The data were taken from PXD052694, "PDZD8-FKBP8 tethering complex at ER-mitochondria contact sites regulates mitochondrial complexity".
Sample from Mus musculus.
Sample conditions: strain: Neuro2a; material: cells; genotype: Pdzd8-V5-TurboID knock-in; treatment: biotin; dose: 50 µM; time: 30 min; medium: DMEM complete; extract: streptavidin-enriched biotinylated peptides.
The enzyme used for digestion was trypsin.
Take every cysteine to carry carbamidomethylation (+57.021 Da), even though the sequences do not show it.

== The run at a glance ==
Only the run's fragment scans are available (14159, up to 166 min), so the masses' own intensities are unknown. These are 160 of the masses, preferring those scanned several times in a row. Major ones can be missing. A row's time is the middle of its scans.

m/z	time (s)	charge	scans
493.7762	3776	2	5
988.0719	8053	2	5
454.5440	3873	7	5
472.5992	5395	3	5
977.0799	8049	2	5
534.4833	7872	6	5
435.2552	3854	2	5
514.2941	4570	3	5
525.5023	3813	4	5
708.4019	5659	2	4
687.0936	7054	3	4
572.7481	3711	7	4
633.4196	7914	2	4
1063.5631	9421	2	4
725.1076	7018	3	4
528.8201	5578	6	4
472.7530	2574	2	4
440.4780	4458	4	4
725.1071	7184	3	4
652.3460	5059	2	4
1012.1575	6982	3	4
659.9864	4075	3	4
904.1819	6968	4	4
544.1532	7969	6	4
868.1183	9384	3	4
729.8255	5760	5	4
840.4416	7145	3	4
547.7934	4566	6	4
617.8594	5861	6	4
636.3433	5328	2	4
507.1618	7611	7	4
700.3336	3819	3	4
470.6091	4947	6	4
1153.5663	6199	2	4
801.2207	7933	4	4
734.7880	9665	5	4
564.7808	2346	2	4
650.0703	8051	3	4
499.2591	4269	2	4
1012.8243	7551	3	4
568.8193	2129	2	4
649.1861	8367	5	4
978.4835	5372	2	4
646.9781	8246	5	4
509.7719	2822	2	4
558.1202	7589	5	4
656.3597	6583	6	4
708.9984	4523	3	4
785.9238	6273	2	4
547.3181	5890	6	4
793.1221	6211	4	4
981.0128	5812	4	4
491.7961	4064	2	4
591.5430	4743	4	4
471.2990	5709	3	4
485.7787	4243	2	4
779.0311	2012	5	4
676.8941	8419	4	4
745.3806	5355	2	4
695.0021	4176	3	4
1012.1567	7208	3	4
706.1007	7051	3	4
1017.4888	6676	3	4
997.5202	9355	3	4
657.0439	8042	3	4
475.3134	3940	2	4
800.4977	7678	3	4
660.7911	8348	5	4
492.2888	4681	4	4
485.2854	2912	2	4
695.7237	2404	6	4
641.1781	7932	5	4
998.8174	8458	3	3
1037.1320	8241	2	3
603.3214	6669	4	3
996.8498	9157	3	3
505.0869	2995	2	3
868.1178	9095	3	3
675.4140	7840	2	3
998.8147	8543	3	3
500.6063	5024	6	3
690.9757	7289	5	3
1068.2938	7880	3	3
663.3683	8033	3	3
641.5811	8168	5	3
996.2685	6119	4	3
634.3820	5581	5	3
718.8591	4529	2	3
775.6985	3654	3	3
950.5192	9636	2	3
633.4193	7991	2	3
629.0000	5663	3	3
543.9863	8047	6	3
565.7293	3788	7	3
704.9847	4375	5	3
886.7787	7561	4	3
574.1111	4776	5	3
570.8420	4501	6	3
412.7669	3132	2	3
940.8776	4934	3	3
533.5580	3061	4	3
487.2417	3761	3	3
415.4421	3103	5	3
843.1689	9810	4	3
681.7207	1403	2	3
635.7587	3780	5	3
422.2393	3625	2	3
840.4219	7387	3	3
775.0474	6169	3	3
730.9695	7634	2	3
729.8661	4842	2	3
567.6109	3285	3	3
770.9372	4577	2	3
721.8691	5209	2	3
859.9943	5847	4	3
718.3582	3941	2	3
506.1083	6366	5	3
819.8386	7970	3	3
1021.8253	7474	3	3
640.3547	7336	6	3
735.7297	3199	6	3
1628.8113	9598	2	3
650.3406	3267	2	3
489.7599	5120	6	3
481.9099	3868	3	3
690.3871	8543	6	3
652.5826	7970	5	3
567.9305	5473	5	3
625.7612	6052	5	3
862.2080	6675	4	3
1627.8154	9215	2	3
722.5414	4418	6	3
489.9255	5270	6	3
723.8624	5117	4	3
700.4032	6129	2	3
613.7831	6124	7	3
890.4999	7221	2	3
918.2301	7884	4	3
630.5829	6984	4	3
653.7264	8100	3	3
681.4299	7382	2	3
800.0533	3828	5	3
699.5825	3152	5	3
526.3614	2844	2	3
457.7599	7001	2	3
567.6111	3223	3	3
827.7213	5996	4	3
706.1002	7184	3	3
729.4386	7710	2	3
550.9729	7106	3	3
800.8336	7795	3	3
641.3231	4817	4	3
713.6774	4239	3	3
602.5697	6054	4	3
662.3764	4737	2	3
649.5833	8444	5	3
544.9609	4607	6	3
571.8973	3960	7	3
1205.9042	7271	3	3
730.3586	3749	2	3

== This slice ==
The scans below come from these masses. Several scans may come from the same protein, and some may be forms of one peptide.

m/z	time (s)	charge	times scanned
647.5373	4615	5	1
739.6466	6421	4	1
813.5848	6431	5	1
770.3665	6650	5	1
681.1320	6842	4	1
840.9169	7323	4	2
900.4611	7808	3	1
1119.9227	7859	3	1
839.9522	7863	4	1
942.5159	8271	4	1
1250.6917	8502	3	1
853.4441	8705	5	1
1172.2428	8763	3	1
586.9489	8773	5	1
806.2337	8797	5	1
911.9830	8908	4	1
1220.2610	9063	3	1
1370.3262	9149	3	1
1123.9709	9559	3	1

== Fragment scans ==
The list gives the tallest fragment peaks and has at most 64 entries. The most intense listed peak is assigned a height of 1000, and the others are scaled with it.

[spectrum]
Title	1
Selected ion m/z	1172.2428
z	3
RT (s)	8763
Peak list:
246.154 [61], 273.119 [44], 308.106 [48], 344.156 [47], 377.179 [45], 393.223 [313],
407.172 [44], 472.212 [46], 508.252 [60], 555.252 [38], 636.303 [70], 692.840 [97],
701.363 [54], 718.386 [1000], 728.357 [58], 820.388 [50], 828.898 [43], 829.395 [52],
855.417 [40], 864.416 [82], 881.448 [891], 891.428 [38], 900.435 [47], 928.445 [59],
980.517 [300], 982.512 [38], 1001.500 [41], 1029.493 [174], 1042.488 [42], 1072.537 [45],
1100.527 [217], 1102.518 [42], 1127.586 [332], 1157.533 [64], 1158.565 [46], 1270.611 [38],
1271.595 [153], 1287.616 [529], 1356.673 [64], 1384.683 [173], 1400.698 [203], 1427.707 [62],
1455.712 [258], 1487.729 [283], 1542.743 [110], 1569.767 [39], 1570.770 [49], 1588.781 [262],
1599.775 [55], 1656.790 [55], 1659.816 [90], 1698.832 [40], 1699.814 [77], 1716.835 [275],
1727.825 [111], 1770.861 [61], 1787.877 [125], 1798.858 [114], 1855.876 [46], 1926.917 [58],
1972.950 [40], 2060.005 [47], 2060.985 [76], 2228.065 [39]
Top candidate: TQFWRYFAGNLASGGAAGATSLCFVYPLDFAR (near certain, 99%)
From: ADP/ATP translocase 2 (Slc25a5, P51881)
Fragment ions:
* 246.154 = y2
* 273.119 = internal ASGG
* 308.106 = internal CF
* 377.179 = b3
* 393.223 = y3
* 407.172 = internal CFV
* 508.252 = y4
* 636.303 = b10(2+)
* 692.840 = b11(2+)
* 718.386 = y6
* 728.357 = b12(2+)
* 820.388 = b15-NH3(2+)
* 828.898 = b15(2+)
* 829.395 = b15(2+) isotope
* 855.417 = b16-H2O(2+)
* 864.416 = b16(2+)
* 881.448 = y7
* 891.428 = b17-NH3(2+)
* 928.445 = b18(2+)
* 980.517 = y8
* 1001.500 = a7
* 1029.493 = b7
* 1072.537 = a8
* 1100.527 = b8
* 1127.586 = y9
* 1271.595 = b10
* 1287.616 = y10
* 1356.673 = a11
* 1384.683 = b11
* 1400.698 = y11
* 1455.712 = b12
* 1487.729 = y12
* 1542.743 = b13
* 1569.767 = y29(2+)
* 1570.770 = y13-H2O
* 1588.781 = y13
* 1599.775 = b14
* 1656.790 = b15
* 1659.816 = y14
* 1698.832 = y15-H2O
* 1699.814 = y15-NH3
* 1716.835 = y15
* 1727.825 = b16
* 1770.861 = y16-NH3
* 1787.877 = y16
* 1798.858 = b17
* 1855.876 = b18
* 1926.917 = b19
* 1972.950 = y19
* 2228.065 = b22

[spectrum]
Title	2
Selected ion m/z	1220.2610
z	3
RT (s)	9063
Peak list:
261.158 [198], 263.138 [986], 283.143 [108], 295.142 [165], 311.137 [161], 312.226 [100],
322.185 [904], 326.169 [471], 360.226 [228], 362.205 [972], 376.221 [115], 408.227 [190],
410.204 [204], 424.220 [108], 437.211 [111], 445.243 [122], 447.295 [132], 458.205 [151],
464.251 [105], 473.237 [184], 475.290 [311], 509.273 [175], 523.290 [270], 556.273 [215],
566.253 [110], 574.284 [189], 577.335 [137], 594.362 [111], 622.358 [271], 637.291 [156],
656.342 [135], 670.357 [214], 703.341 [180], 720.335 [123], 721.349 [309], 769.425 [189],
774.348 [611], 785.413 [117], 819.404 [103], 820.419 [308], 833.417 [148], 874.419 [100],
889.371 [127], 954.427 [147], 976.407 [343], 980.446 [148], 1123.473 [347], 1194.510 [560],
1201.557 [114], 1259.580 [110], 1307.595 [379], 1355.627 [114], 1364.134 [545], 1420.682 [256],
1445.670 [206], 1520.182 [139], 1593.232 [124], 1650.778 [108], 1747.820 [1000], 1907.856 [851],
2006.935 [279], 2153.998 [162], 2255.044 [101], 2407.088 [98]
Top candidate: YVVLFFYPLDFTFVCPTEIIAFSDHAEDFR (near certain, 99%)
From: Peroxiredoxin-2 (Prdx2, Q61171)
Fragment ions:
* 261.158 = internal LF
* 263.138 = b2
* 283.143 = internal FY-CO
* 295.142 = internal FF
* 311.137 = internal FY
* 312.226 = internal VVL
* 322.185 = y2
* 326.169 = internal PLD
* 360.226 = internal VLF
* 362.205 = b3
* 408.227 = internal LFF
* 437.211 = y3
* 447.295 = a4
* 458.205 = internal FFY
* 473.237 = internal PLDF
* 475.290 = b4
* 566.253 = y4
* 574.284 = internal PLDFT
* 594.362 = a5
* 622.358 = b5
* 637.291 = y5
* 721.349 = internal PLDFTF
* 769.425 = b6
* 774.348 = y6
* 874.419 = y15(2+)
* 889.371 = y7
* 954.427 = y16(2+)
* 976.407 = y8
* 1123.473 = y9
* 1194.510 = y10
* 1201.557 = y20(2+)
* 1307.595 = y11
* 1355.627 = y23-NH3(2+)
* 1364.134 = y23(2+)
* 1420.682 = y12
* 1445.670 = y24(2+)
* 1650.778 = y14
* 1747.820 = y15
* 1907.856 = y16
* 2006.935 = y17
* 2153.998 = y18
* 2255.044 = y19

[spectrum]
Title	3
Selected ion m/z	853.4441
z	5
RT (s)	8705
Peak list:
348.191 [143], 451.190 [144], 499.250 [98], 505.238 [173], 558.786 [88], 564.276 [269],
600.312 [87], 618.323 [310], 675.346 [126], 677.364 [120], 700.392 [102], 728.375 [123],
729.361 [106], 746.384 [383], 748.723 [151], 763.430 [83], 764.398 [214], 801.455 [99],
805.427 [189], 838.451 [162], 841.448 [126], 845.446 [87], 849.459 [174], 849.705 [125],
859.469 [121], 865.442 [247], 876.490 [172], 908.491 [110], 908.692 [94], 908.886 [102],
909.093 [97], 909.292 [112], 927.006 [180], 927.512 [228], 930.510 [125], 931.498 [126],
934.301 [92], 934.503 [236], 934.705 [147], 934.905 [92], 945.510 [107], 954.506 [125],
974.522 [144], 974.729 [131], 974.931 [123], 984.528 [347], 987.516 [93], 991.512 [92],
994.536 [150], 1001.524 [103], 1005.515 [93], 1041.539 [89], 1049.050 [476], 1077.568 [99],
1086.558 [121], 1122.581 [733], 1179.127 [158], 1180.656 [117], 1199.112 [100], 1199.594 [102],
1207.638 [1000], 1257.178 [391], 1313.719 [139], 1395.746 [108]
Top candidate: FQSAAIGALQEASEAYLVGLFEDTNLCAIHAKRVTIMPK (very likely, 90%)
From: Histone H3.3 (H3-3a, P84244) (or a close relative)
Fragment ions:
* 348.191 = internal AYL
* 505.238 = b5
* 600.312 = b6-H2O
* 618.323 = b6
* 675.346 = b7
* 728.375 = b8-H2O
* 729.361 = b8-NH3
* 746.384 = b8
* 748.723 = y19(3+)
* 805.427 = y21(3+)
* 838.451 = y22(3+)
* 841.448 = b9-H2O
* 859.469 = b9
* 876.490 = y15(2+)
* 927.006 = y16(2+)
* 927.512 = y16(2+) isotope
* 930.510 = y24(3+)
* 984.528 = y17(2+)
* 987.516 = b10
* 1049.050 = y18(2+)
* 1122.581 = y19(2+)
* 1179.127 = y20(2+)
* 1199.112 = y21-NH3(2+)
* 1207.638 = y21(2+)
* 1257.178 = y22(2+)
* 1313.719 = y23(2+)

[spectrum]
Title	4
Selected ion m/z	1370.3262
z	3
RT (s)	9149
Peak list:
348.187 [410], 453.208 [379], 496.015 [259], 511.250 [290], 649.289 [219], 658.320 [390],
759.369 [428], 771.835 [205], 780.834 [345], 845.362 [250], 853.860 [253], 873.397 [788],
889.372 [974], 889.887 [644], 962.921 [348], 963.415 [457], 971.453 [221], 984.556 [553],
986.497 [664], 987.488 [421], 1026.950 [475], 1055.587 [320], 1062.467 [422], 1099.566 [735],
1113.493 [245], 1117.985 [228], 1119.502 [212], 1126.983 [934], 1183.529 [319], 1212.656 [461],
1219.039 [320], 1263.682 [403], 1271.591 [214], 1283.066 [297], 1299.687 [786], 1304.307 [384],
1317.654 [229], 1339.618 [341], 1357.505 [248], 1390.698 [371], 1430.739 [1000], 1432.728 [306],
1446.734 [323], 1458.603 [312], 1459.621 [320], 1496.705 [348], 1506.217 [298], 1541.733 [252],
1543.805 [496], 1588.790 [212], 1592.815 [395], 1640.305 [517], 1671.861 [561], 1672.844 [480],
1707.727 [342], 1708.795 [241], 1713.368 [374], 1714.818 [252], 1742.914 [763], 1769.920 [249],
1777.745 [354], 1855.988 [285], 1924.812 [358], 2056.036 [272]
Top candidate: (+42.01)-PEEVH(+15.99)HGEEEVETFAFQAEIAQLMSLIINTFYSNK (long shot, 35%); (+42.01)-PEEVHH(+15.99)GEEEVETFAFQAEIAQLMSLIINTFYSNK (long shot, 35%); (+42.01)-P(+15.99)EEVHHGEEEVETFAFQAEIAQLMSLIINTFYSNK (long shot, 30%)
Same sequence; the site is what is uncertain.
From: Heat shock protein HSP 90-beta (Hsp90ab1, P11499)
Fragment ions (best match):
* 348.187 = y3
* 511.250 = y4
* 658.320 = y5
* 759.369 = y6
* 771.835 = b13-H2O(2+)
* 780.834 = b13(2+)
* 845.362 = b14-H2O(2+)
* 873.397 = y7
* 889.887 = b15(2+)
* 963.415 = b16(2+)
* 986.497 = y8
* 1099.566 = y9
* 1212.656 = y10
* 1299.687 = y11
* 1430.739 = y12
* 1459.621 = b12
* 1496.705 = b26-H2O(2+)
* 1543.805 = y13
* 1671.861 = y14
* 1707.727 = b14
* 1742.914 = y15
* 1855.988 = y16

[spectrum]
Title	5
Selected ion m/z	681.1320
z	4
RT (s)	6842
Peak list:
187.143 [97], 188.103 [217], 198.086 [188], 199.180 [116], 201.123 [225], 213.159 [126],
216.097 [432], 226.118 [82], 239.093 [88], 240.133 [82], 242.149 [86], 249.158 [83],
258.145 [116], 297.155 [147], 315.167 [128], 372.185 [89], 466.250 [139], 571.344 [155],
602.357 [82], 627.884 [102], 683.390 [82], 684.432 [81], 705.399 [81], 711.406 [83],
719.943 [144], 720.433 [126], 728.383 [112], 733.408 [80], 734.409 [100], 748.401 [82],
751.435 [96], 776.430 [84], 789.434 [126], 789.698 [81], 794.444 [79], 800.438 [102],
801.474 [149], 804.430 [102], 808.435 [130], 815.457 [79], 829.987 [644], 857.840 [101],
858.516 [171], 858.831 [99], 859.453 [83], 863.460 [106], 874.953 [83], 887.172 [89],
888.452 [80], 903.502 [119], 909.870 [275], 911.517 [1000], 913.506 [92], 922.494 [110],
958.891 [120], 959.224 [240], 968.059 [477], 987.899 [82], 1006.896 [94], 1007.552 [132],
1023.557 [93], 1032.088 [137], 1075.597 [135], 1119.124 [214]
Top candidate: NTVGLSSQLYGYALLGKVELQRGVR (near certain, 99%)
From: Small ribosomal subunit protein mS27 (Mrps27, Q8BK72)
Fragment ions:
* 188.103 = a2
* 198.086 = b2-H2O
* 201.123 = internal TV
* 216.097 = b2
* 240.133 = internal TVG-H2O
* 242.149 = internal QL
* 258.145 = internal TVG
* 297.155 = b3-H2O
* 315.167 = b3
* 372.185 = b4
* 571.344 = y10(2+)
* 627.884 = y11(2+)
* 684.432 = y12(2+)
* 719.943 = y13(2+)
* 801.474 = y14(2+)
* 829.987 = y15(2+)
* 874.953 = b17-NH3(2+)
* 911.517 = y16(2+)
* 968.059 = y17(2+)
* 1032.088 = y18(2+)
* 1075.597 = y19(2+)
* 1119.124 = y20(2+)

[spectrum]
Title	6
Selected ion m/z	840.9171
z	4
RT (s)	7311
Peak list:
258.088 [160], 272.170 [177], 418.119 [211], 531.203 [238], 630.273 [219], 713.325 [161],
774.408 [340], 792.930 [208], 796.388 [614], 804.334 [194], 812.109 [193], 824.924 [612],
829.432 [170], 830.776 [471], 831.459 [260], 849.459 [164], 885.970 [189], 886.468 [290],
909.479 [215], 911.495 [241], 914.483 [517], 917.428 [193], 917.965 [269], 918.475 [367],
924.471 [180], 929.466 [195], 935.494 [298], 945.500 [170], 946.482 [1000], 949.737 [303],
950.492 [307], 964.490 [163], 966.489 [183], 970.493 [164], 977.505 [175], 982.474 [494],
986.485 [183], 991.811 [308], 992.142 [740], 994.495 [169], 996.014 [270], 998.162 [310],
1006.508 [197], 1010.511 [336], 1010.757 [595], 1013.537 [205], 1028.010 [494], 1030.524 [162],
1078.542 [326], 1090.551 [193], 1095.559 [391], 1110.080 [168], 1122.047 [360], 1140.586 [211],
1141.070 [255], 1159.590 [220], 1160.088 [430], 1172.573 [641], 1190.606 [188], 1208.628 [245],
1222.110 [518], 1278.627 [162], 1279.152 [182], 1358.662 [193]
Top candidate: LVSSPCCIVTSTYGWTANMERIM(+15.99)KAQALR isolated at M+1 (toss-up, 50%); LVSSPCCIVTSTYGWTANM(+15.99)ERIMKAQALR isolated at M+1 (toss-up, 40%)
Same sequence; the site is what is uncertain.
From: Heat shock protein HSP 90-beta (Hsp90ab1, P11499)
Fragment ions (best match):
* 418.119 = internal PCC
* 531.203 = internal PCCI
* 630.273 = internal PCCIV
* 774.408 = y13(2+)
* 792.930 = y14-CH4SO(2+)
* 804.334 = b7
* 824.924 = y14(2+)
* 885.970 = y15-CH4SO(2+)
* 886.468 = y15-CH4SO(2+) isotope
* 914.483 = y16-CH4SO(2+)
* 917.428 = b8
* 917.965 = y15(2+)
* 918.475 = y15(2+) isotope
* 946.482 = y16(2+)
* 991.811 = y25(3+)
* 992.142 = y25(3+) isotope
* 996.014 = y17-CH4SO(2+)
* 1028.010 = y17(2+)
* 1078.542 = y18(2+)
* 1122.047 = y19(2+)
* 1172.573 = y20(2+)
* 1222.110 = y21(2+)
* 1358.662 = y23(2+)

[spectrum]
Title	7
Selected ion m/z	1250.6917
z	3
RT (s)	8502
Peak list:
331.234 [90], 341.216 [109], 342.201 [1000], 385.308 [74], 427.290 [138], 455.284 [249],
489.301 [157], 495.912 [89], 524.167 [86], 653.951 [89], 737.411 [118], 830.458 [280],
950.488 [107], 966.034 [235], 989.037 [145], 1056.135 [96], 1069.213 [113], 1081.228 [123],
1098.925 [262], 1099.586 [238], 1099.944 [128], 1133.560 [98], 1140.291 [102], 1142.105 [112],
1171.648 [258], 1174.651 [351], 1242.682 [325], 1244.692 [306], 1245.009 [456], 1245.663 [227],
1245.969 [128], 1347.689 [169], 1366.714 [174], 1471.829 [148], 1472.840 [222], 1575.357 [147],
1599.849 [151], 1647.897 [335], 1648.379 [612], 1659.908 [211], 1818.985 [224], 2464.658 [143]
Top candidate: IDIIPN(+0.98)PQERTLTLVDTGIGMTKADLINNLGTIAK (toss-up, 40%); IDIIPNPQERTLTLVDTGIGMTKADLINNLGTIAK isolated at M+1 (long shot, 35%); IDIIPNPQ(+0.98)ERTLTLVDTGIGMTKADLINNLGTIAK (long shot, 15%)
A deamidated peptide is hard to tell from a heavier isotope of the unmodified one.
From: Heat shock protein HSP 90-beta (Hsp90ab1, P11499)
Fragment ions (best match):
* 331.234 = y3
* 341.216 = internal LIN
* 342.201 = b3
* 427.290 = a4
* 455.284 = b4
* 489.301 = y5
* 830.458 = y8
* 966.034 = y19(2+)
* 1171.648 = y11
* 1242.682 = y12
* 1244.692 = precursor-H2O(3+)
* 1245.009 = precursor-NH3(3+)
* 1245.663 = b23-H2O(2+)
* 1347.689 = b25(2+)
* 1471.829 = y14
* 1472.840 = y14 isotope
* 1599.849 = y30(2+)
* 1648.379 = y31(2+)
* 1659.908 = y16
* 1818.985 = y34(2+)

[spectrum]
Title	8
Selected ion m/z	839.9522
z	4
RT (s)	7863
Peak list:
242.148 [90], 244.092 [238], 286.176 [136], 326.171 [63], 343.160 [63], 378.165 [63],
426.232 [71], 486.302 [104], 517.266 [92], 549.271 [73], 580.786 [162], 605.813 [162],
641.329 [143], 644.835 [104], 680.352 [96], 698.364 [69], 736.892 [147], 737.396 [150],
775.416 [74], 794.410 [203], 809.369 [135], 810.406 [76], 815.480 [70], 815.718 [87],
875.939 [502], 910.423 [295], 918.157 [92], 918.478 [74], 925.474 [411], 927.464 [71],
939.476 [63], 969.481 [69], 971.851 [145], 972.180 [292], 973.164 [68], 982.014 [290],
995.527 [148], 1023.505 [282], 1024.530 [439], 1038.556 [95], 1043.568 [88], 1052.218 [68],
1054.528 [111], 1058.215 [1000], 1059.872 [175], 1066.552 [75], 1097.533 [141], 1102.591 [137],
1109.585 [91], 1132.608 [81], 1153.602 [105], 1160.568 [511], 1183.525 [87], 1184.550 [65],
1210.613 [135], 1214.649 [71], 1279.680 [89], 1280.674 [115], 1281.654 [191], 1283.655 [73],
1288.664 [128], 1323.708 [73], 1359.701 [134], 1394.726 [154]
Top candidate: AITSAYYRGAVGALLVYDIAKHLTYENVER (very likely, 90%)
From: Ras-related protein Rab-11B (Rab11b, P46638) (or a close relative)
Fragment ions:
* 242.148 = internal GAL
* 244.092 = internal EN
* 286.176 = b3
* 343.160 = internal ENV
* 378.165 = internal VYD
* 426.232 = b5-H2O
* 517.266 = y4
* 580.786 = y9(2+)
* 605.813 = b12(2+)
* 641.329 = b13(2+)
* 644.835 = y10(2+)
* 680.352 = y11(2+)
* 736.892 = y12(2+)
* 737.396 = y12(2+) isotope
* 794.410 = y13(2+)
* 809.369 = y6
* 875.939 = y14(2+)
* 910.423 = y7
* 925.474 = y15(2+)
* 971.851 = y25(3+)
* 972.180 = y25(3+) isotope
* 982.014 = y16(2+)
* 995.527 = y26(3+)
* 1023.505 = y8
* 1024.530 = y27(3+)
* 1038.556 = y17(2+)
* 1054.528 = b10
* 1058.215 = y28(3+)
* 1102.591 = y19(2+)
* 1153.602 = b11
* 1160.568 = y9
* 1210.613 = b12
* 1281.654 = b13
* 1288.664 = y10
* 1359.701 = y11
* 1394.726 = b14

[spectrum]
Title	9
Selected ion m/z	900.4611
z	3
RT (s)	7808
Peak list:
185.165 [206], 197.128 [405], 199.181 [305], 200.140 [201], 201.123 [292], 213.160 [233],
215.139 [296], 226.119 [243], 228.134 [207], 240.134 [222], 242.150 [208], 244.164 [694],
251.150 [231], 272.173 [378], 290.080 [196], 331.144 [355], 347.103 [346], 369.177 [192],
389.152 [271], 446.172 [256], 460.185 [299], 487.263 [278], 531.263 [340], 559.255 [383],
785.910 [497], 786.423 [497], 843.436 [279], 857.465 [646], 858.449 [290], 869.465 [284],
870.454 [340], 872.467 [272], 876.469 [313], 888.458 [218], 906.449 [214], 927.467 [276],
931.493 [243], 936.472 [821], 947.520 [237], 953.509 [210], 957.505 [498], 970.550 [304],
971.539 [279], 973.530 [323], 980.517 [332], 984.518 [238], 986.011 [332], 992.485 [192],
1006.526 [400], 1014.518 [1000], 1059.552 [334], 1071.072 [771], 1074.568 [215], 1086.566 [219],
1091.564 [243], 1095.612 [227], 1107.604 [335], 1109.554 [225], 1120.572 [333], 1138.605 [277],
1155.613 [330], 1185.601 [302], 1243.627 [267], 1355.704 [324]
Top candidate: LGCEVLGVSVDSQFTHLAWINTPR (near certain, 99%)
From: Peroxiredoxin-2 (Prdx2, Q61171)
Fragment ions:
* 272.173 = y2
* 331.144 = b3
* 347.103 = internal GCE
* 446.172 = internal GCEV
* 460.185 = b4
* 487.263 = y4
* 531.263 = a5
* 559.255 = b5
* 785.910 = y13(2+)
* 786.423 = y6
* 843.436 = y14(2+)
* 857.465 = y7
* 927.467 = y16-H2O(2+)
* 936.472 = y16(2+)
* 953.509 = y8-NH3
* 970.550 = y8
* 986.011 = y17(2+)
* 1014.518 = b10
* 1071.072 = y19(2+)
* 1107.604 = y9
* 1355.704 = y11

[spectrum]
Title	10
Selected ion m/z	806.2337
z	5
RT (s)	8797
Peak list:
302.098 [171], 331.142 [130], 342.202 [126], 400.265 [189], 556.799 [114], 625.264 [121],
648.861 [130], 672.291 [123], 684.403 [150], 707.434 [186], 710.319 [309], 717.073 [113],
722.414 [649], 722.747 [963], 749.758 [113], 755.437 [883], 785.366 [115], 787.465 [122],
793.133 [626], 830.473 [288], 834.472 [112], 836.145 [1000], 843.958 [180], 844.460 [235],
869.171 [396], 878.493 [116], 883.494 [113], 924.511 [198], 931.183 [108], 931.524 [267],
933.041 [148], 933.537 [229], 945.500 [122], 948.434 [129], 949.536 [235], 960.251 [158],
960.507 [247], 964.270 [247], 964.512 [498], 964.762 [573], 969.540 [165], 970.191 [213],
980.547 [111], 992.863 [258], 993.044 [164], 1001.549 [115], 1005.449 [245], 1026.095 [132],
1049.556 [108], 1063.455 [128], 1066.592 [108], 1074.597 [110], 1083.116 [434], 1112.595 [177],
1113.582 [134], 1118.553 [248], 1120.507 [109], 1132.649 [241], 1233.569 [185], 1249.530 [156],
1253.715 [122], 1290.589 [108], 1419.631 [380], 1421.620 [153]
Top candidate: AVCGFHLGYLDGEVELVNSVVTRLVALYNQGHIKPR isolated at M+3 (near certain, 99%)
From: Synaptic vesicle membrane protein VAT-1 homolog (Vat1, Q62465)
Fragment ions:
* 302.098 = internal DGE
* 331.142 = b3
* 342.202 = internal VEL
* 400.265 = y3
* 556.799 = y9(2+)
* 648.861 = y11(2+)
* 672.291 = b6
* 684.403 = y18(3+)
* 707.434 = y6
* 710.319 = b13(2+)
* 722.414 = y19(3+)
* 722.747 = y19(3+) isotope
* 755.437 = y20(3+)
* 793.133 = y21(3+)
* 836.145 = y22(3+)
* 869.171 = y23(3+)
* 931.183 = y25(3+)
* 931.524 = y25(3+) isotope
* 933.041 = y16(2+)
* 933.537 = y16(2+) isotope
* 949.536 = y8
* 1026.095 = y18(2+)
* 1074.597 = y19-NH3(2+)
* 1083.116 = y19(2+)
* 1112.595 = y9
* 1132.649 = y20(2+)
* 1233.569 = b11
* 1253.715 = y22(2+)
* 1290.589 = b12
* 1419.631 = b13

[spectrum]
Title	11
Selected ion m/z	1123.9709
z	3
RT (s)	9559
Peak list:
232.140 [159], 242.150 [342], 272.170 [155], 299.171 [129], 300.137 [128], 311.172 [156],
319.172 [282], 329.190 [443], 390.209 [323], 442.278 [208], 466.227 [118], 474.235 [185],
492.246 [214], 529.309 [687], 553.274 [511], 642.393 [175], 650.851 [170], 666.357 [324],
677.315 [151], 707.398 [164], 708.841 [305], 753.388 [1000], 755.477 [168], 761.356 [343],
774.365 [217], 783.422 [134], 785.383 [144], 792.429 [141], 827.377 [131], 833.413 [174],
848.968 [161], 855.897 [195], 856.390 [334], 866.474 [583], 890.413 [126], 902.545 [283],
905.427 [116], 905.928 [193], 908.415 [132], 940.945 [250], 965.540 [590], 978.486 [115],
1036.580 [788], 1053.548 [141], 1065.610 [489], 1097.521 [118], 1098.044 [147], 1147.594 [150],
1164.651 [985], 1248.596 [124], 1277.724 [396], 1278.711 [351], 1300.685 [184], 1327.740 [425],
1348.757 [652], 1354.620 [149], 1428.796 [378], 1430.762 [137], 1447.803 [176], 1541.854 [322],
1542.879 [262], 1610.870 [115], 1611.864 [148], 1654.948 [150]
Top candidate: not identified

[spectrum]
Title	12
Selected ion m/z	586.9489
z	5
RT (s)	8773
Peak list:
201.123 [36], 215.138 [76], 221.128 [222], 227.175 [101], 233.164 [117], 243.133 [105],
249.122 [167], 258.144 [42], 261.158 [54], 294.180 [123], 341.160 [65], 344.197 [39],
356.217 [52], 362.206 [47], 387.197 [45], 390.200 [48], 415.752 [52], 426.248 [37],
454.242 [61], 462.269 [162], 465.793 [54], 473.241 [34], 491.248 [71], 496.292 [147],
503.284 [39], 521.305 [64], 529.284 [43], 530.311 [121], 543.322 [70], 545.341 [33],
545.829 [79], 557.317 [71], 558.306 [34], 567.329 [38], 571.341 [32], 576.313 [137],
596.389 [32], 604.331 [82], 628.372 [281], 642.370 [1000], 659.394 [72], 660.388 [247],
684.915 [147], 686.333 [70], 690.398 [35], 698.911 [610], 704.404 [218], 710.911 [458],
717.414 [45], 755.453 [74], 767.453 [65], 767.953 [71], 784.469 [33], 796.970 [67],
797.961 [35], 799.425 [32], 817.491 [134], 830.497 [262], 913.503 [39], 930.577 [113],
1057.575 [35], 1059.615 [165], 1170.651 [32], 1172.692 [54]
Top candidate: LIVNRPHPWGLLITFIELIKNPAFK isolated at M+1 (near certain, 99%)
From: CCR4-NOT transcription complex subunit 1 (Cnot1, Q6ZQ08)
Fragment ions:
* 215.138 = internal IT
* 221.128 = internal TF-CO
* 227.175 = b2
* 233.164 = internal FI-CO
* 243.133 = internal IE
* 249.122 = internal TF
* 261.158 = internal FI
* 294.180 = y2
* 341.160 = internal PWG
* 344.197 = y6-NH3(2+)
* 356.217 = internal IEL
* 362.206 = internal ITF
* 390.200 = internal FIE
* 415.752 = b7(2+)
* 454.242 = internal PWGL
* 462.269 = y4
* 465.793 = y8(2+)
* 491.248 = internal TFIE
* 503.284 = internal FIEL
* 521.305 = y9-H2O(2+)
* 530.311 = y9(2+)
* 557.317 = b9(2+)
* 567.329 = internal PWGLL
* 576.313 = y5
* 596.389 = b5
* 642.370 = b11(2+)
* 660.388 = y11(2+)
* 690.398 = b12-NH3(2+)
* 698.911 = b12(2+)
* 704.404 = y6
* 710.911 = y12(2+)
* 755.453 = b13(2+)
* 767.453 = y13(2+)
* 767.953 = y13(2+) isotope
* 796.970 = b14-H2O(2+)
* 817.491 = y7
* 830.497 = b7
* 930.577 = y8
* 1059.615 = y9
* 1170.651 = b10
* 1172.692 = y10

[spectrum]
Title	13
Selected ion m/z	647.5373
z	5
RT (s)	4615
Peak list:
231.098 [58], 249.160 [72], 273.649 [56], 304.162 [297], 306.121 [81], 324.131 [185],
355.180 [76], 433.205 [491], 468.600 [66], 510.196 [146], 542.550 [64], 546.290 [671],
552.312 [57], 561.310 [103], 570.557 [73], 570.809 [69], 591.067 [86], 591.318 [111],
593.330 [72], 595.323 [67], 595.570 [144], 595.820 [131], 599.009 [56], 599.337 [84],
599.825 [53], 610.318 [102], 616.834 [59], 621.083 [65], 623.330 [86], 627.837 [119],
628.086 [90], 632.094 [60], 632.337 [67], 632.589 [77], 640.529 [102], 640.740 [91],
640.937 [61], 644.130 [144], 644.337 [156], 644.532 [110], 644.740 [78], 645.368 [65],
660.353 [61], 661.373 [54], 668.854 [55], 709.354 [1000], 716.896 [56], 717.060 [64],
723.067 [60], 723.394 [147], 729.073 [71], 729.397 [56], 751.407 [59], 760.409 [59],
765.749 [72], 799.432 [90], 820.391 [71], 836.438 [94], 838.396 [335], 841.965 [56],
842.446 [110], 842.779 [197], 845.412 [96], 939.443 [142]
Top candidate: ADHGEPIGRGTKVILHLKEDQTEYLEER (very likely, 90%)
From: Heat shock protein HSP 90-beta (Hsp90ab1, P11499)
Fragment ions:
* 231.098 = internal TE
* 273.649 = y4(2+)
* 304.162 = y2
* 306.121 = b3-H2O
* 324.131 = b3
* 355.180 = y5(2+)
* 433.205 = y3
* 510.196 = b5
* 546.290 = y4
* 561.310 = b16(3+)
* 599.009 = b17(3+)
* 610.318 = b12(2+)
* 644.130 = precursor-NH3(5+)
* 709.354 = y5
* 723.067 = b20(3+)
* 765.749 = b21(3+)
* 799.432 = b22(3+)
* 820.391 = y6-H2O
* 838.396 = y6
* 842.446 = b23(3+)
* 842.779 = b23(3+) isotope
* 845.412 = y13(2+)
* 939.443 = y7

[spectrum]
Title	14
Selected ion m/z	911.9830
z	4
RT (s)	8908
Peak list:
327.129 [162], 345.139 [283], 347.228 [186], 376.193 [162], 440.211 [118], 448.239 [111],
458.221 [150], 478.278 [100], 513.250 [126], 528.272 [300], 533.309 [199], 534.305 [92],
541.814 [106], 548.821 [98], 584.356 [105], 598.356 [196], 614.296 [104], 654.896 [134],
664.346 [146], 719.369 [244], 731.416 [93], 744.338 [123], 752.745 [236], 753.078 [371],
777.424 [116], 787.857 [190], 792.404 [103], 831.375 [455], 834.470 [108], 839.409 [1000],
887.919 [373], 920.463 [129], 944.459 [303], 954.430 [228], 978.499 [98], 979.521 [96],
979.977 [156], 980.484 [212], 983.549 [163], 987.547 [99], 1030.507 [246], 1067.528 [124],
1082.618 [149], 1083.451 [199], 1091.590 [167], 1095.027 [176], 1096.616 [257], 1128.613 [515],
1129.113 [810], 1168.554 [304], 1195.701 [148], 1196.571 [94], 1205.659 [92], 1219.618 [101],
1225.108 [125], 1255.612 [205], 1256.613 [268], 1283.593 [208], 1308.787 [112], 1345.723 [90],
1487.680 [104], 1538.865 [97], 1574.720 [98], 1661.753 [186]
Top candidate: NDKAVKDLVVLLFETALLSSGFSLEDPQTHSNR isolated at M+1 (near certain, 99%)
From: Heat shock protein HSP 90-beta (Hsp90ab1, P11499)
Fragment ions:
* 376.193 = y3
* 513.250 = y4
* 528.272 = b5
* 533.309 = b10-NH3(2+)
* 541.814 = b10(2+)
* 598.356 = b11(2+)
* 614.296 = y5
* 654.896 = b12(2+)
* 744.338 = y13(2+)
* 787.857 = y14(2+)
* 831.375 = y15(2+)
* 834.470 = b15-H2O(2+)
* 839.409 = y7
* 887.919 = y16(2+)
* 944.459 = y17(2+)
* 954.430 = y8
* 979.977 = y18(2+)
* 980.484 = y18(2+) isotope
* 983.549 = b9
* 1030.507 = y19(2+)
* 1082.618 = b10
* 1095.027 = y20(2+)
* 1168.554 = y21(2+)
* 1195.701 = b11
* 1196.571 = y10
* 1225.108 = y22(2+)
* 1283.593 = y11
* 1308.787 = b12
* 1345.723 = b25(2+)
* 1487.680 = y13
* 1574.720 = y14
* 1661.753 = y15

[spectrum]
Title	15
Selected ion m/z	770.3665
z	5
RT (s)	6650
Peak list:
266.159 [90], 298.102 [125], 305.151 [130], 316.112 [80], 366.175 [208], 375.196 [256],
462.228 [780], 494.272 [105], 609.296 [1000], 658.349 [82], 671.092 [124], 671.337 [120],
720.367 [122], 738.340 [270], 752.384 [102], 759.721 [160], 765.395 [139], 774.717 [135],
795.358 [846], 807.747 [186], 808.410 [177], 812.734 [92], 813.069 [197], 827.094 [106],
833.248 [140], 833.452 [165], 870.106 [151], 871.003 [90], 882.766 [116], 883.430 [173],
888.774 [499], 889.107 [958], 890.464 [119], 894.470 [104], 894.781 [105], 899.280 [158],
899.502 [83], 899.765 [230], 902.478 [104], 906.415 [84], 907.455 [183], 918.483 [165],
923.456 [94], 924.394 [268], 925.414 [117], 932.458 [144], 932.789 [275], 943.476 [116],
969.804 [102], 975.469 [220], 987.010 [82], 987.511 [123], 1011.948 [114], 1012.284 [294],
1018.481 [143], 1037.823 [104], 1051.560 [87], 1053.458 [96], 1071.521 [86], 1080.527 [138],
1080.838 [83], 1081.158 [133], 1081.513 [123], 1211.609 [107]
Top candidate: LDHKFDLMYAKRAFVHWYVGEGMEEGEFSEAR (very likely, 90%)
From: Tubulin alpha-1B chain (Tuba1b, P05213) (or a close relative)
Fragment ions:
* 266.159 = internal HK
* 298.102 = internal EEG-H2O
* 305.151 = y5(2+)
* 316.112 = internal EEG
* 366.175 = b3
* 375.196 = y3
* 462.228 = y4
* 494.272 = b4
* 609.296 = y5
* 658.349 = b16(3+)
* 720.367 = b17(3+)
* 738.340 = y6
* 774.717 = b18(3+)
* 795.358 = y7
* 807.747 = b19(3+)
* 888.774 = b22(3+)
* 889.107 = b22(3+) isotope
* 918.483 = b15(2+)
* 924.394 = y8
* 932.458 = b23(3+)
* 932.789 = b23(3+) isotope
* 975.469 = b24(3+)
* 987.010 = b16(2+)
* 987.511 = b16(2+) isotope
* 1018.481 = b25(3+)
* 1053.458 = y9
* 1071.521 = b17-NH3(2+)

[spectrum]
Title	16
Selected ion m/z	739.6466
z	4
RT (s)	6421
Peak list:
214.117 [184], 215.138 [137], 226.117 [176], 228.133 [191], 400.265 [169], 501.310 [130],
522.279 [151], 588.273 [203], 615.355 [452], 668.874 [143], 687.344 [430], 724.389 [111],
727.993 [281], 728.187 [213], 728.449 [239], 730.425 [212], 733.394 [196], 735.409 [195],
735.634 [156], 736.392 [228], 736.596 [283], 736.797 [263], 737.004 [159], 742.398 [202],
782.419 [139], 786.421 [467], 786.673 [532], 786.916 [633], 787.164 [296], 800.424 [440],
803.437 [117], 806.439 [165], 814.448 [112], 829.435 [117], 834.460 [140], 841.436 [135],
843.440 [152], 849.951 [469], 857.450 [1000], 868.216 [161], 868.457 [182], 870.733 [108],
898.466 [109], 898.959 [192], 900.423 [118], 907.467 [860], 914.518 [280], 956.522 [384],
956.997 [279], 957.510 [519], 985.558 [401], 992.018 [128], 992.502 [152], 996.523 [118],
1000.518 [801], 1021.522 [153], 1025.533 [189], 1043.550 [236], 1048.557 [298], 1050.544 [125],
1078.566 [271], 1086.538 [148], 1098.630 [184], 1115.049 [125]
Top candidate: KLGCEVLGVSVDSQFTHLAWINTPRK (near certain, 99%)
From: Peroxiredoxin-2 (Prdx2, Q61171)
Fragment ions:
* 228.133 = internal IN
* 400.265 = y3
* 501.310 = y4
* 522.279 = b10(2+)
* 588.273 = b5
* 615.355 = y5
* 668.874 = y11(2+)
* 687.344 = b6
* 728.449 = y6
* 733.394 = y12-H2O(2+)
* 742.398 = y12(2+)
* 782.419 = b7-H2O
* 800.424 = b7
* 806.439 = y13(2+)
* 841.436 = y14-NH3(2+)
* 849.951 = y14(2+)
* 857.450 = b8
* 898.466 = y15-H2O(2+)
* 898.959 = y15-NH3(2+)
* 907.467 = y15(2+)
* 914.518 = y7
* 956.522 = b9
* 956.997 = y16(2+)
* 985.558 = y8
* 992.018 = y17-NH3(2+)
* 1000.518 = y17(2+)
* 1021.522 = b19(2+)
* 1025.533 = b10-H2O
* 1043.550 = b10
* 1078.566 = y19(2+)
* 1098.630 = y9

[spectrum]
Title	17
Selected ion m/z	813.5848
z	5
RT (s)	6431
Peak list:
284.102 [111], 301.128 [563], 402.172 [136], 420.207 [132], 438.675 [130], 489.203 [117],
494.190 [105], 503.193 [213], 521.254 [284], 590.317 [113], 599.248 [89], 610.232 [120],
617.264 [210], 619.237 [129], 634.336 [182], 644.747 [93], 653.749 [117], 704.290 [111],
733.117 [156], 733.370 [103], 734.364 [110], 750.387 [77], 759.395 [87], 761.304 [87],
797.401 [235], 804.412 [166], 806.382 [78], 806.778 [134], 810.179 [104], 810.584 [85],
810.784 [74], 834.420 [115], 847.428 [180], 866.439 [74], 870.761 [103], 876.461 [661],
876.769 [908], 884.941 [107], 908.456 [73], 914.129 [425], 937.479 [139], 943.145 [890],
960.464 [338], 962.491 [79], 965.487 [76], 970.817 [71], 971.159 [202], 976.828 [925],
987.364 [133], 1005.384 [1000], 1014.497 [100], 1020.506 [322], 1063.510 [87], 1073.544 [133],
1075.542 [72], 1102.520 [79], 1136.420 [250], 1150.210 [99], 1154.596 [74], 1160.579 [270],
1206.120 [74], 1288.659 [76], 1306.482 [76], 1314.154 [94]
Top candidate: YHTSQSGDEMTSLSEYVSRMKETQKSIYYITGESK (near certain, 99%)
From: Heat shock protein HSP 90-beta (Hsp90ab1, P11499)
Fragment ions:
* 301.128 = b2
* 402.172 = b3
* 420.207 = y4
* 438.675 = b8(2+)
* 489.203 = b4
* 494.190 = b9-H2O(2+)
* 503.193 = b9(2+)
* 521.254 = y5
* 599.248 = b5-H2O
* 610.232 = b11-H2O(2+)
* 617.264 = b5
* 619.237 = b11(2+)
* 634.336 = y6
* 653.749 = b12-H2O(2+)
* 704.290 = b6
* 750.387 = y13-H2O(2+)
* 759.395 = y13(2+)
* 797.401 = y7
* 804.412 = y20(3+)
* 810.179 = precursor-NH3(5+)
* 847.428 = y21(3+)
* 914.129 = y23(3+)
* 943.145 = y24(3+)
* 960.464 = y8
* 976.828 = y25(3+)
* 987.364 = b9-H2O
* 1005.384 = b9
* 1020.506 = y26(3+)
* 1063.510 = y27(3+)
* 1073.544 = y9
* 1136.420 = b10
* 1160.579 = y10
* 1206.120 = y20(2+)
* 1288.659 = y11
* 1306.482 = b12-H2O
* 1314.154 = y22(2+)

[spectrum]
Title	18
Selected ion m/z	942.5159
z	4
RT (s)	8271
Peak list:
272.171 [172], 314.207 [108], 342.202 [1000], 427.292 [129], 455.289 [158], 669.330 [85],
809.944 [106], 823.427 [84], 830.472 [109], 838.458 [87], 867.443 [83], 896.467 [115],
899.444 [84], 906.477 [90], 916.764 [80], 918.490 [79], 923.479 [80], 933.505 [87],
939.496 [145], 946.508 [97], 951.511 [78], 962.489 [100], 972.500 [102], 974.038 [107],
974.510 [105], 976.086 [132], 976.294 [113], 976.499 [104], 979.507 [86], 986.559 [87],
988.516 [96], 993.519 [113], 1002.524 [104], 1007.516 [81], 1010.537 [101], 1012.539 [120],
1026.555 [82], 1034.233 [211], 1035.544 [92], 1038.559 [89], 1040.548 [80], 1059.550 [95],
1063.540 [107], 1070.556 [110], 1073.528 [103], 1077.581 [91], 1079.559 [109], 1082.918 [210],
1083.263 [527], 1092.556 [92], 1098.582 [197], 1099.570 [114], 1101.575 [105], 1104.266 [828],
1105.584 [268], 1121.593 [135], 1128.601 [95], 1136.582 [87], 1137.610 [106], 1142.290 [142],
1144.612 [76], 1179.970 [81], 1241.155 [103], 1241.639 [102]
Top candidate: IDIIPNPQERTLTLVDTGIGM(+15.99)TKADLINNLGTIAK isolated at M+2 (long shot, 25%); IDIIPN(+0.98)PQERTLTLVDTGIGM(+15.99)TKADLINNLGTIAK isolated at M+1 (long shot, 25%); IDIIPNPQ(+0.98)ERTLTLVDTGIGM(+15.99)TKADLINNLGTIAK isolated at M+1 (long shot, 5%)
A deamidated peptide is hard to tell from a heavier isotope of the unmodified one.
From: Heat shock protein HSP 90-beta (Hsp90ab1, P11499), if the peptide is right
Fragment ions (best match):
* 314.207 = a3
* 342.202 = b3
* 427.292 = a4
* 455.289 = b4
* 809.944 = y15(2+)
* 830.472 = y8
* 838.458 = y16(2+)
* 951.511 = b17-H2O(2+)
* 974.038 = y19(2+)
* 1002.524 = b9-H2O
* 1104.266 = y31(3+)
* 1128.601 = y22-H2O(2+)
* 1137.610 = y22(2+)

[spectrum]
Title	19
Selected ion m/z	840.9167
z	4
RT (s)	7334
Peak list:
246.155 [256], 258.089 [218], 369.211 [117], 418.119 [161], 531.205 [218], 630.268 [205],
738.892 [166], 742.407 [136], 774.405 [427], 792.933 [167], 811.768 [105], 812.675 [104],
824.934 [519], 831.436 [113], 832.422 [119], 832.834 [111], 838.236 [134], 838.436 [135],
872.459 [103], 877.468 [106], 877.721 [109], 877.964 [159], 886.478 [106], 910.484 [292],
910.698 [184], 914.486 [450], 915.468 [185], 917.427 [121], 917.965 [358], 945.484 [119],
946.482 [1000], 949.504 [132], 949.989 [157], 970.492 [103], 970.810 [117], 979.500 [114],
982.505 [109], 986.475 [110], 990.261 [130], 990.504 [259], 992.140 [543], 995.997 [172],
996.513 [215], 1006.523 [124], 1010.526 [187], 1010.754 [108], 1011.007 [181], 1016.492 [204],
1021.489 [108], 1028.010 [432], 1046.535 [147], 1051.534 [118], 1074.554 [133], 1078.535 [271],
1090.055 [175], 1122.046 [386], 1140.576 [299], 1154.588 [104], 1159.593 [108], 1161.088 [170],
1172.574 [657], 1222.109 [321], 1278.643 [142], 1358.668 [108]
Top candidate: LVSSPCCIVTSTYGWTANMERIM(+15.99)KAQALR isolated at M+1 (toss-up, 60%); LVSSPCCIVTSTYGWTANM(+15.99)ERIMKAQALR isolated at M+1 (long shot, 30%)
Same sequence; the site is what is uncertain.
From: Heat shock protein HSP 90-beta (Hsp90ab1, P11499)
Fragment ions (best match):
* 369.211 = b4-H2O
* 418.119 = internal PCC
* 531.205 = internal PCCI
* 630.268 = internal PCCIV
* 738.892 = y12(2+)
* 742.407 = y13-CH4SO(2+)
* 774.405 = y13(2+)
* 792.933 = y14-CH4SO(2+)
* 824.934 = y14(2+)
* 914.486 = y16-CH4SO(2+)
* 917.427 = b8
* 917.965 = y15(2+)
* 946.482 = y16(2+)
* 1016.492 = b9
* 1028.010 = y17(2+)
* 1046.535 = y18-CH4SO(2+)
* 1078.535 = y18(2+)
* 1090.055 = y19-CH4SO(2+)
* 1122.046 = y19(2+)
* 1140.576 = y20-CH4SO(2+)
* 1172.574 = y20(2+)
* 1222.109 = y21(2+)
* 1278.643 = y22(2+)
* 1358.668 = y23(2+)

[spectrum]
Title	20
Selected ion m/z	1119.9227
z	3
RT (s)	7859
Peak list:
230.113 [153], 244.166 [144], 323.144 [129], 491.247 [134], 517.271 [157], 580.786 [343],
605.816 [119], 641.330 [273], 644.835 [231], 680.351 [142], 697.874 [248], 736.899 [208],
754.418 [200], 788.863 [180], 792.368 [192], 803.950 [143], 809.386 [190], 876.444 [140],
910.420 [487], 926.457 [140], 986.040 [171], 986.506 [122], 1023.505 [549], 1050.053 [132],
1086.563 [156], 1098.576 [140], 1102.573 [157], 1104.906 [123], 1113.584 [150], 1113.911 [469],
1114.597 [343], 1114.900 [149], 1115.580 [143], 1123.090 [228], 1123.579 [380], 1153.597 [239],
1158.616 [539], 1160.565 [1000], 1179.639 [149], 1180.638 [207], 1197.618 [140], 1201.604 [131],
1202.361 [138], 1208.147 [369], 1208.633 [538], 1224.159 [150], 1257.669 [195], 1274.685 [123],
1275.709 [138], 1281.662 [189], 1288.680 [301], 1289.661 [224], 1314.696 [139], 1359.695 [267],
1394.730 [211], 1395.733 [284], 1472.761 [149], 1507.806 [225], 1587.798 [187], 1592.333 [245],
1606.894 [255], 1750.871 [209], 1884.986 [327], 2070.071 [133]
Top candidate: AITSAYYRGAVGALLVYDIAKHLTYENVER isolated at M+1 (near certain, 99%)
From: Ras-related protein Rab-11B (Rab11b, P46638) (or a close relative)
Fragment ions:
* 491.247 = internal LVYD
* 517.271 = y4
* 580.786 = y9(2+)
* 605.816 = b12(2+)
* 641.330 = b13(2+)
* 644.835 = y10(2+)
* 680.351 = y11(2+)
* 697.874 = b14(2+)
* 736.899 = y12(2+)
* 754.418 = b15(2+)
* 803.950 = b16(2+)
* 809.386 = y6
* 910.420 = y7
* 926.457 = b8
* 1023.505 = y8
* 1102.573 = y19(2+)
* 1113.584 = precursor-H2O(3+)
* 1113.911 = precursor-NH3(3+)
* 1153.597 = b11
* 1158.616 = b22-H2O(2+)
* 1160.565 = y9
* 1224.159 = b23(2+)
* 1274.685 = b24(2+)
* 1281.662 = b13
* 1288.680 = y10
* 1359.695 = y11
* 1394.730 = b14
* 1395.733 = b14 isotope
* 1472.761 = y12
* 1507.806 = b15
* 1587.798 = y13
* 1606.894 = b16
* 1750.871 = y14
* 1884.986 = b18

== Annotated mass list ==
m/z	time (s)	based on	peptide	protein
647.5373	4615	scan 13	ADHGEPIGRGTKVILHLKEDQTEYLEER	Hsp90ab1
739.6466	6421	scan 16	KLGCEVLGVSVDSQFTHLAWINTPRK	Prdx2
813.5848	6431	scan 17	YHTSQSGDEMTSLSEYVSRMKETQKSIYYITGESK	Hsp90ab1
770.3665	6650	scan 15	LDHKFDLMYAKRAFVHWYVGEGMEEGEFSEAR	Tuba1b (or a close relative)
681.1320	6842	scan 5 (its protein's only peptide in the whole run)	NTVGLSSQLYGYALLGKVELQRGVR	Mrps27 (rests on one peptide)
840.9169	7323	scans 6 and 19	LVSSPCCIVTSTYGWTANMERIM(+15.99)KAQALR isolated at M+1 (site uncertain)	Hsp90ab1
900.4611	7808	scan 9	LGCEVLGVSVDSQFTHLAWINTPR	Prdx2
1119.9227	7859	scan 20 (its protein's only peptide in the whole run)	AITSAYYRGAVGALLVYDIAKHLTYENVER isolated at M+1	Rab11b (or a close relative) (rests on one peptide)
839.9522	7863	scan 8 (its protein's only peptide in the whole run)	AITSAYYRGAVGALLVYDIAKHLTYENVER	Rab11b (or a close relative) (rests on one peptide)
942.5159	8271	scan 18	IDIIPNPQERTLTLVDTGIGM(+15.99)TKADLINNLGTIAK isolated at M+2 (only a guess)	Hsp90ab1, if the peptide is right
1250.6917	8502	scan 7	IDIIPN(+0.98)PQERTLTLVDTGIGMTKADLINNLGTIAK (uncertain)	Hsp90ab1
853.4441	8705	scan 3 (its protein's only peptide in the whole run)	FQSAAIGALQEASEAYLVGLFEDTNLCAIHAKRVTIMPK	H3-3a (or a close relative) (rests on one peptide)
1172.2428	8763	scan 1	TQFWRYFAGNLASGGAAGATSLCFVYPLDFAR	Slc25a5
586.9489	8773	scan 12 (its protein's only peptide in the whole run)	LIVNRPHPWGLLITFIELIKNPAFK isolated at M+1	Cnot1 (rests on one peptide)
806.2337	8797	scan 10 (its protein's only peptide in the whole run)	AVCGFHLGYLDGEVELVNSVVTRLVALYNQGHIKPR isolated at M+3	Vat1 (rests on one peptide)
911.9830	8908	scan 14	NDKAVKDLVVLLFETALLSSGFSLEDPQTHSNR isolated at M+1	Hsp90ab1
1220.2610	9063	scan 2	YVVLFFYPLDFTFVCPTEIIAFSDHAEDFR	Prdx2
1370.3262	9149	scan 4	(+42.01)-PEEVH(+15.99)HGEEEVETFAFQAEIAQLMSLIINTFYSNK (site uncertain)	Hsp90ab1
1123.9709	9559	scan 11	unassigned	-

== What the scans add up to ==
- Scans 2, 9 and 16: 3 peptides of Peroxiredoxin-2 (Prdx2, Q61171). These scans cover residues 37-92 of its 198 residues.
- Scans 4, 6, 7, 13, 14, 17 and 19: 6 peptides of Heat shock protein HSP 90-beta (Hsp90ab1, P11499). These scans cover residues 2-36, 73-107, 169-196, 457-491, 584-612 and 647-679 of its 724 residues. Scan 18 may belong here too.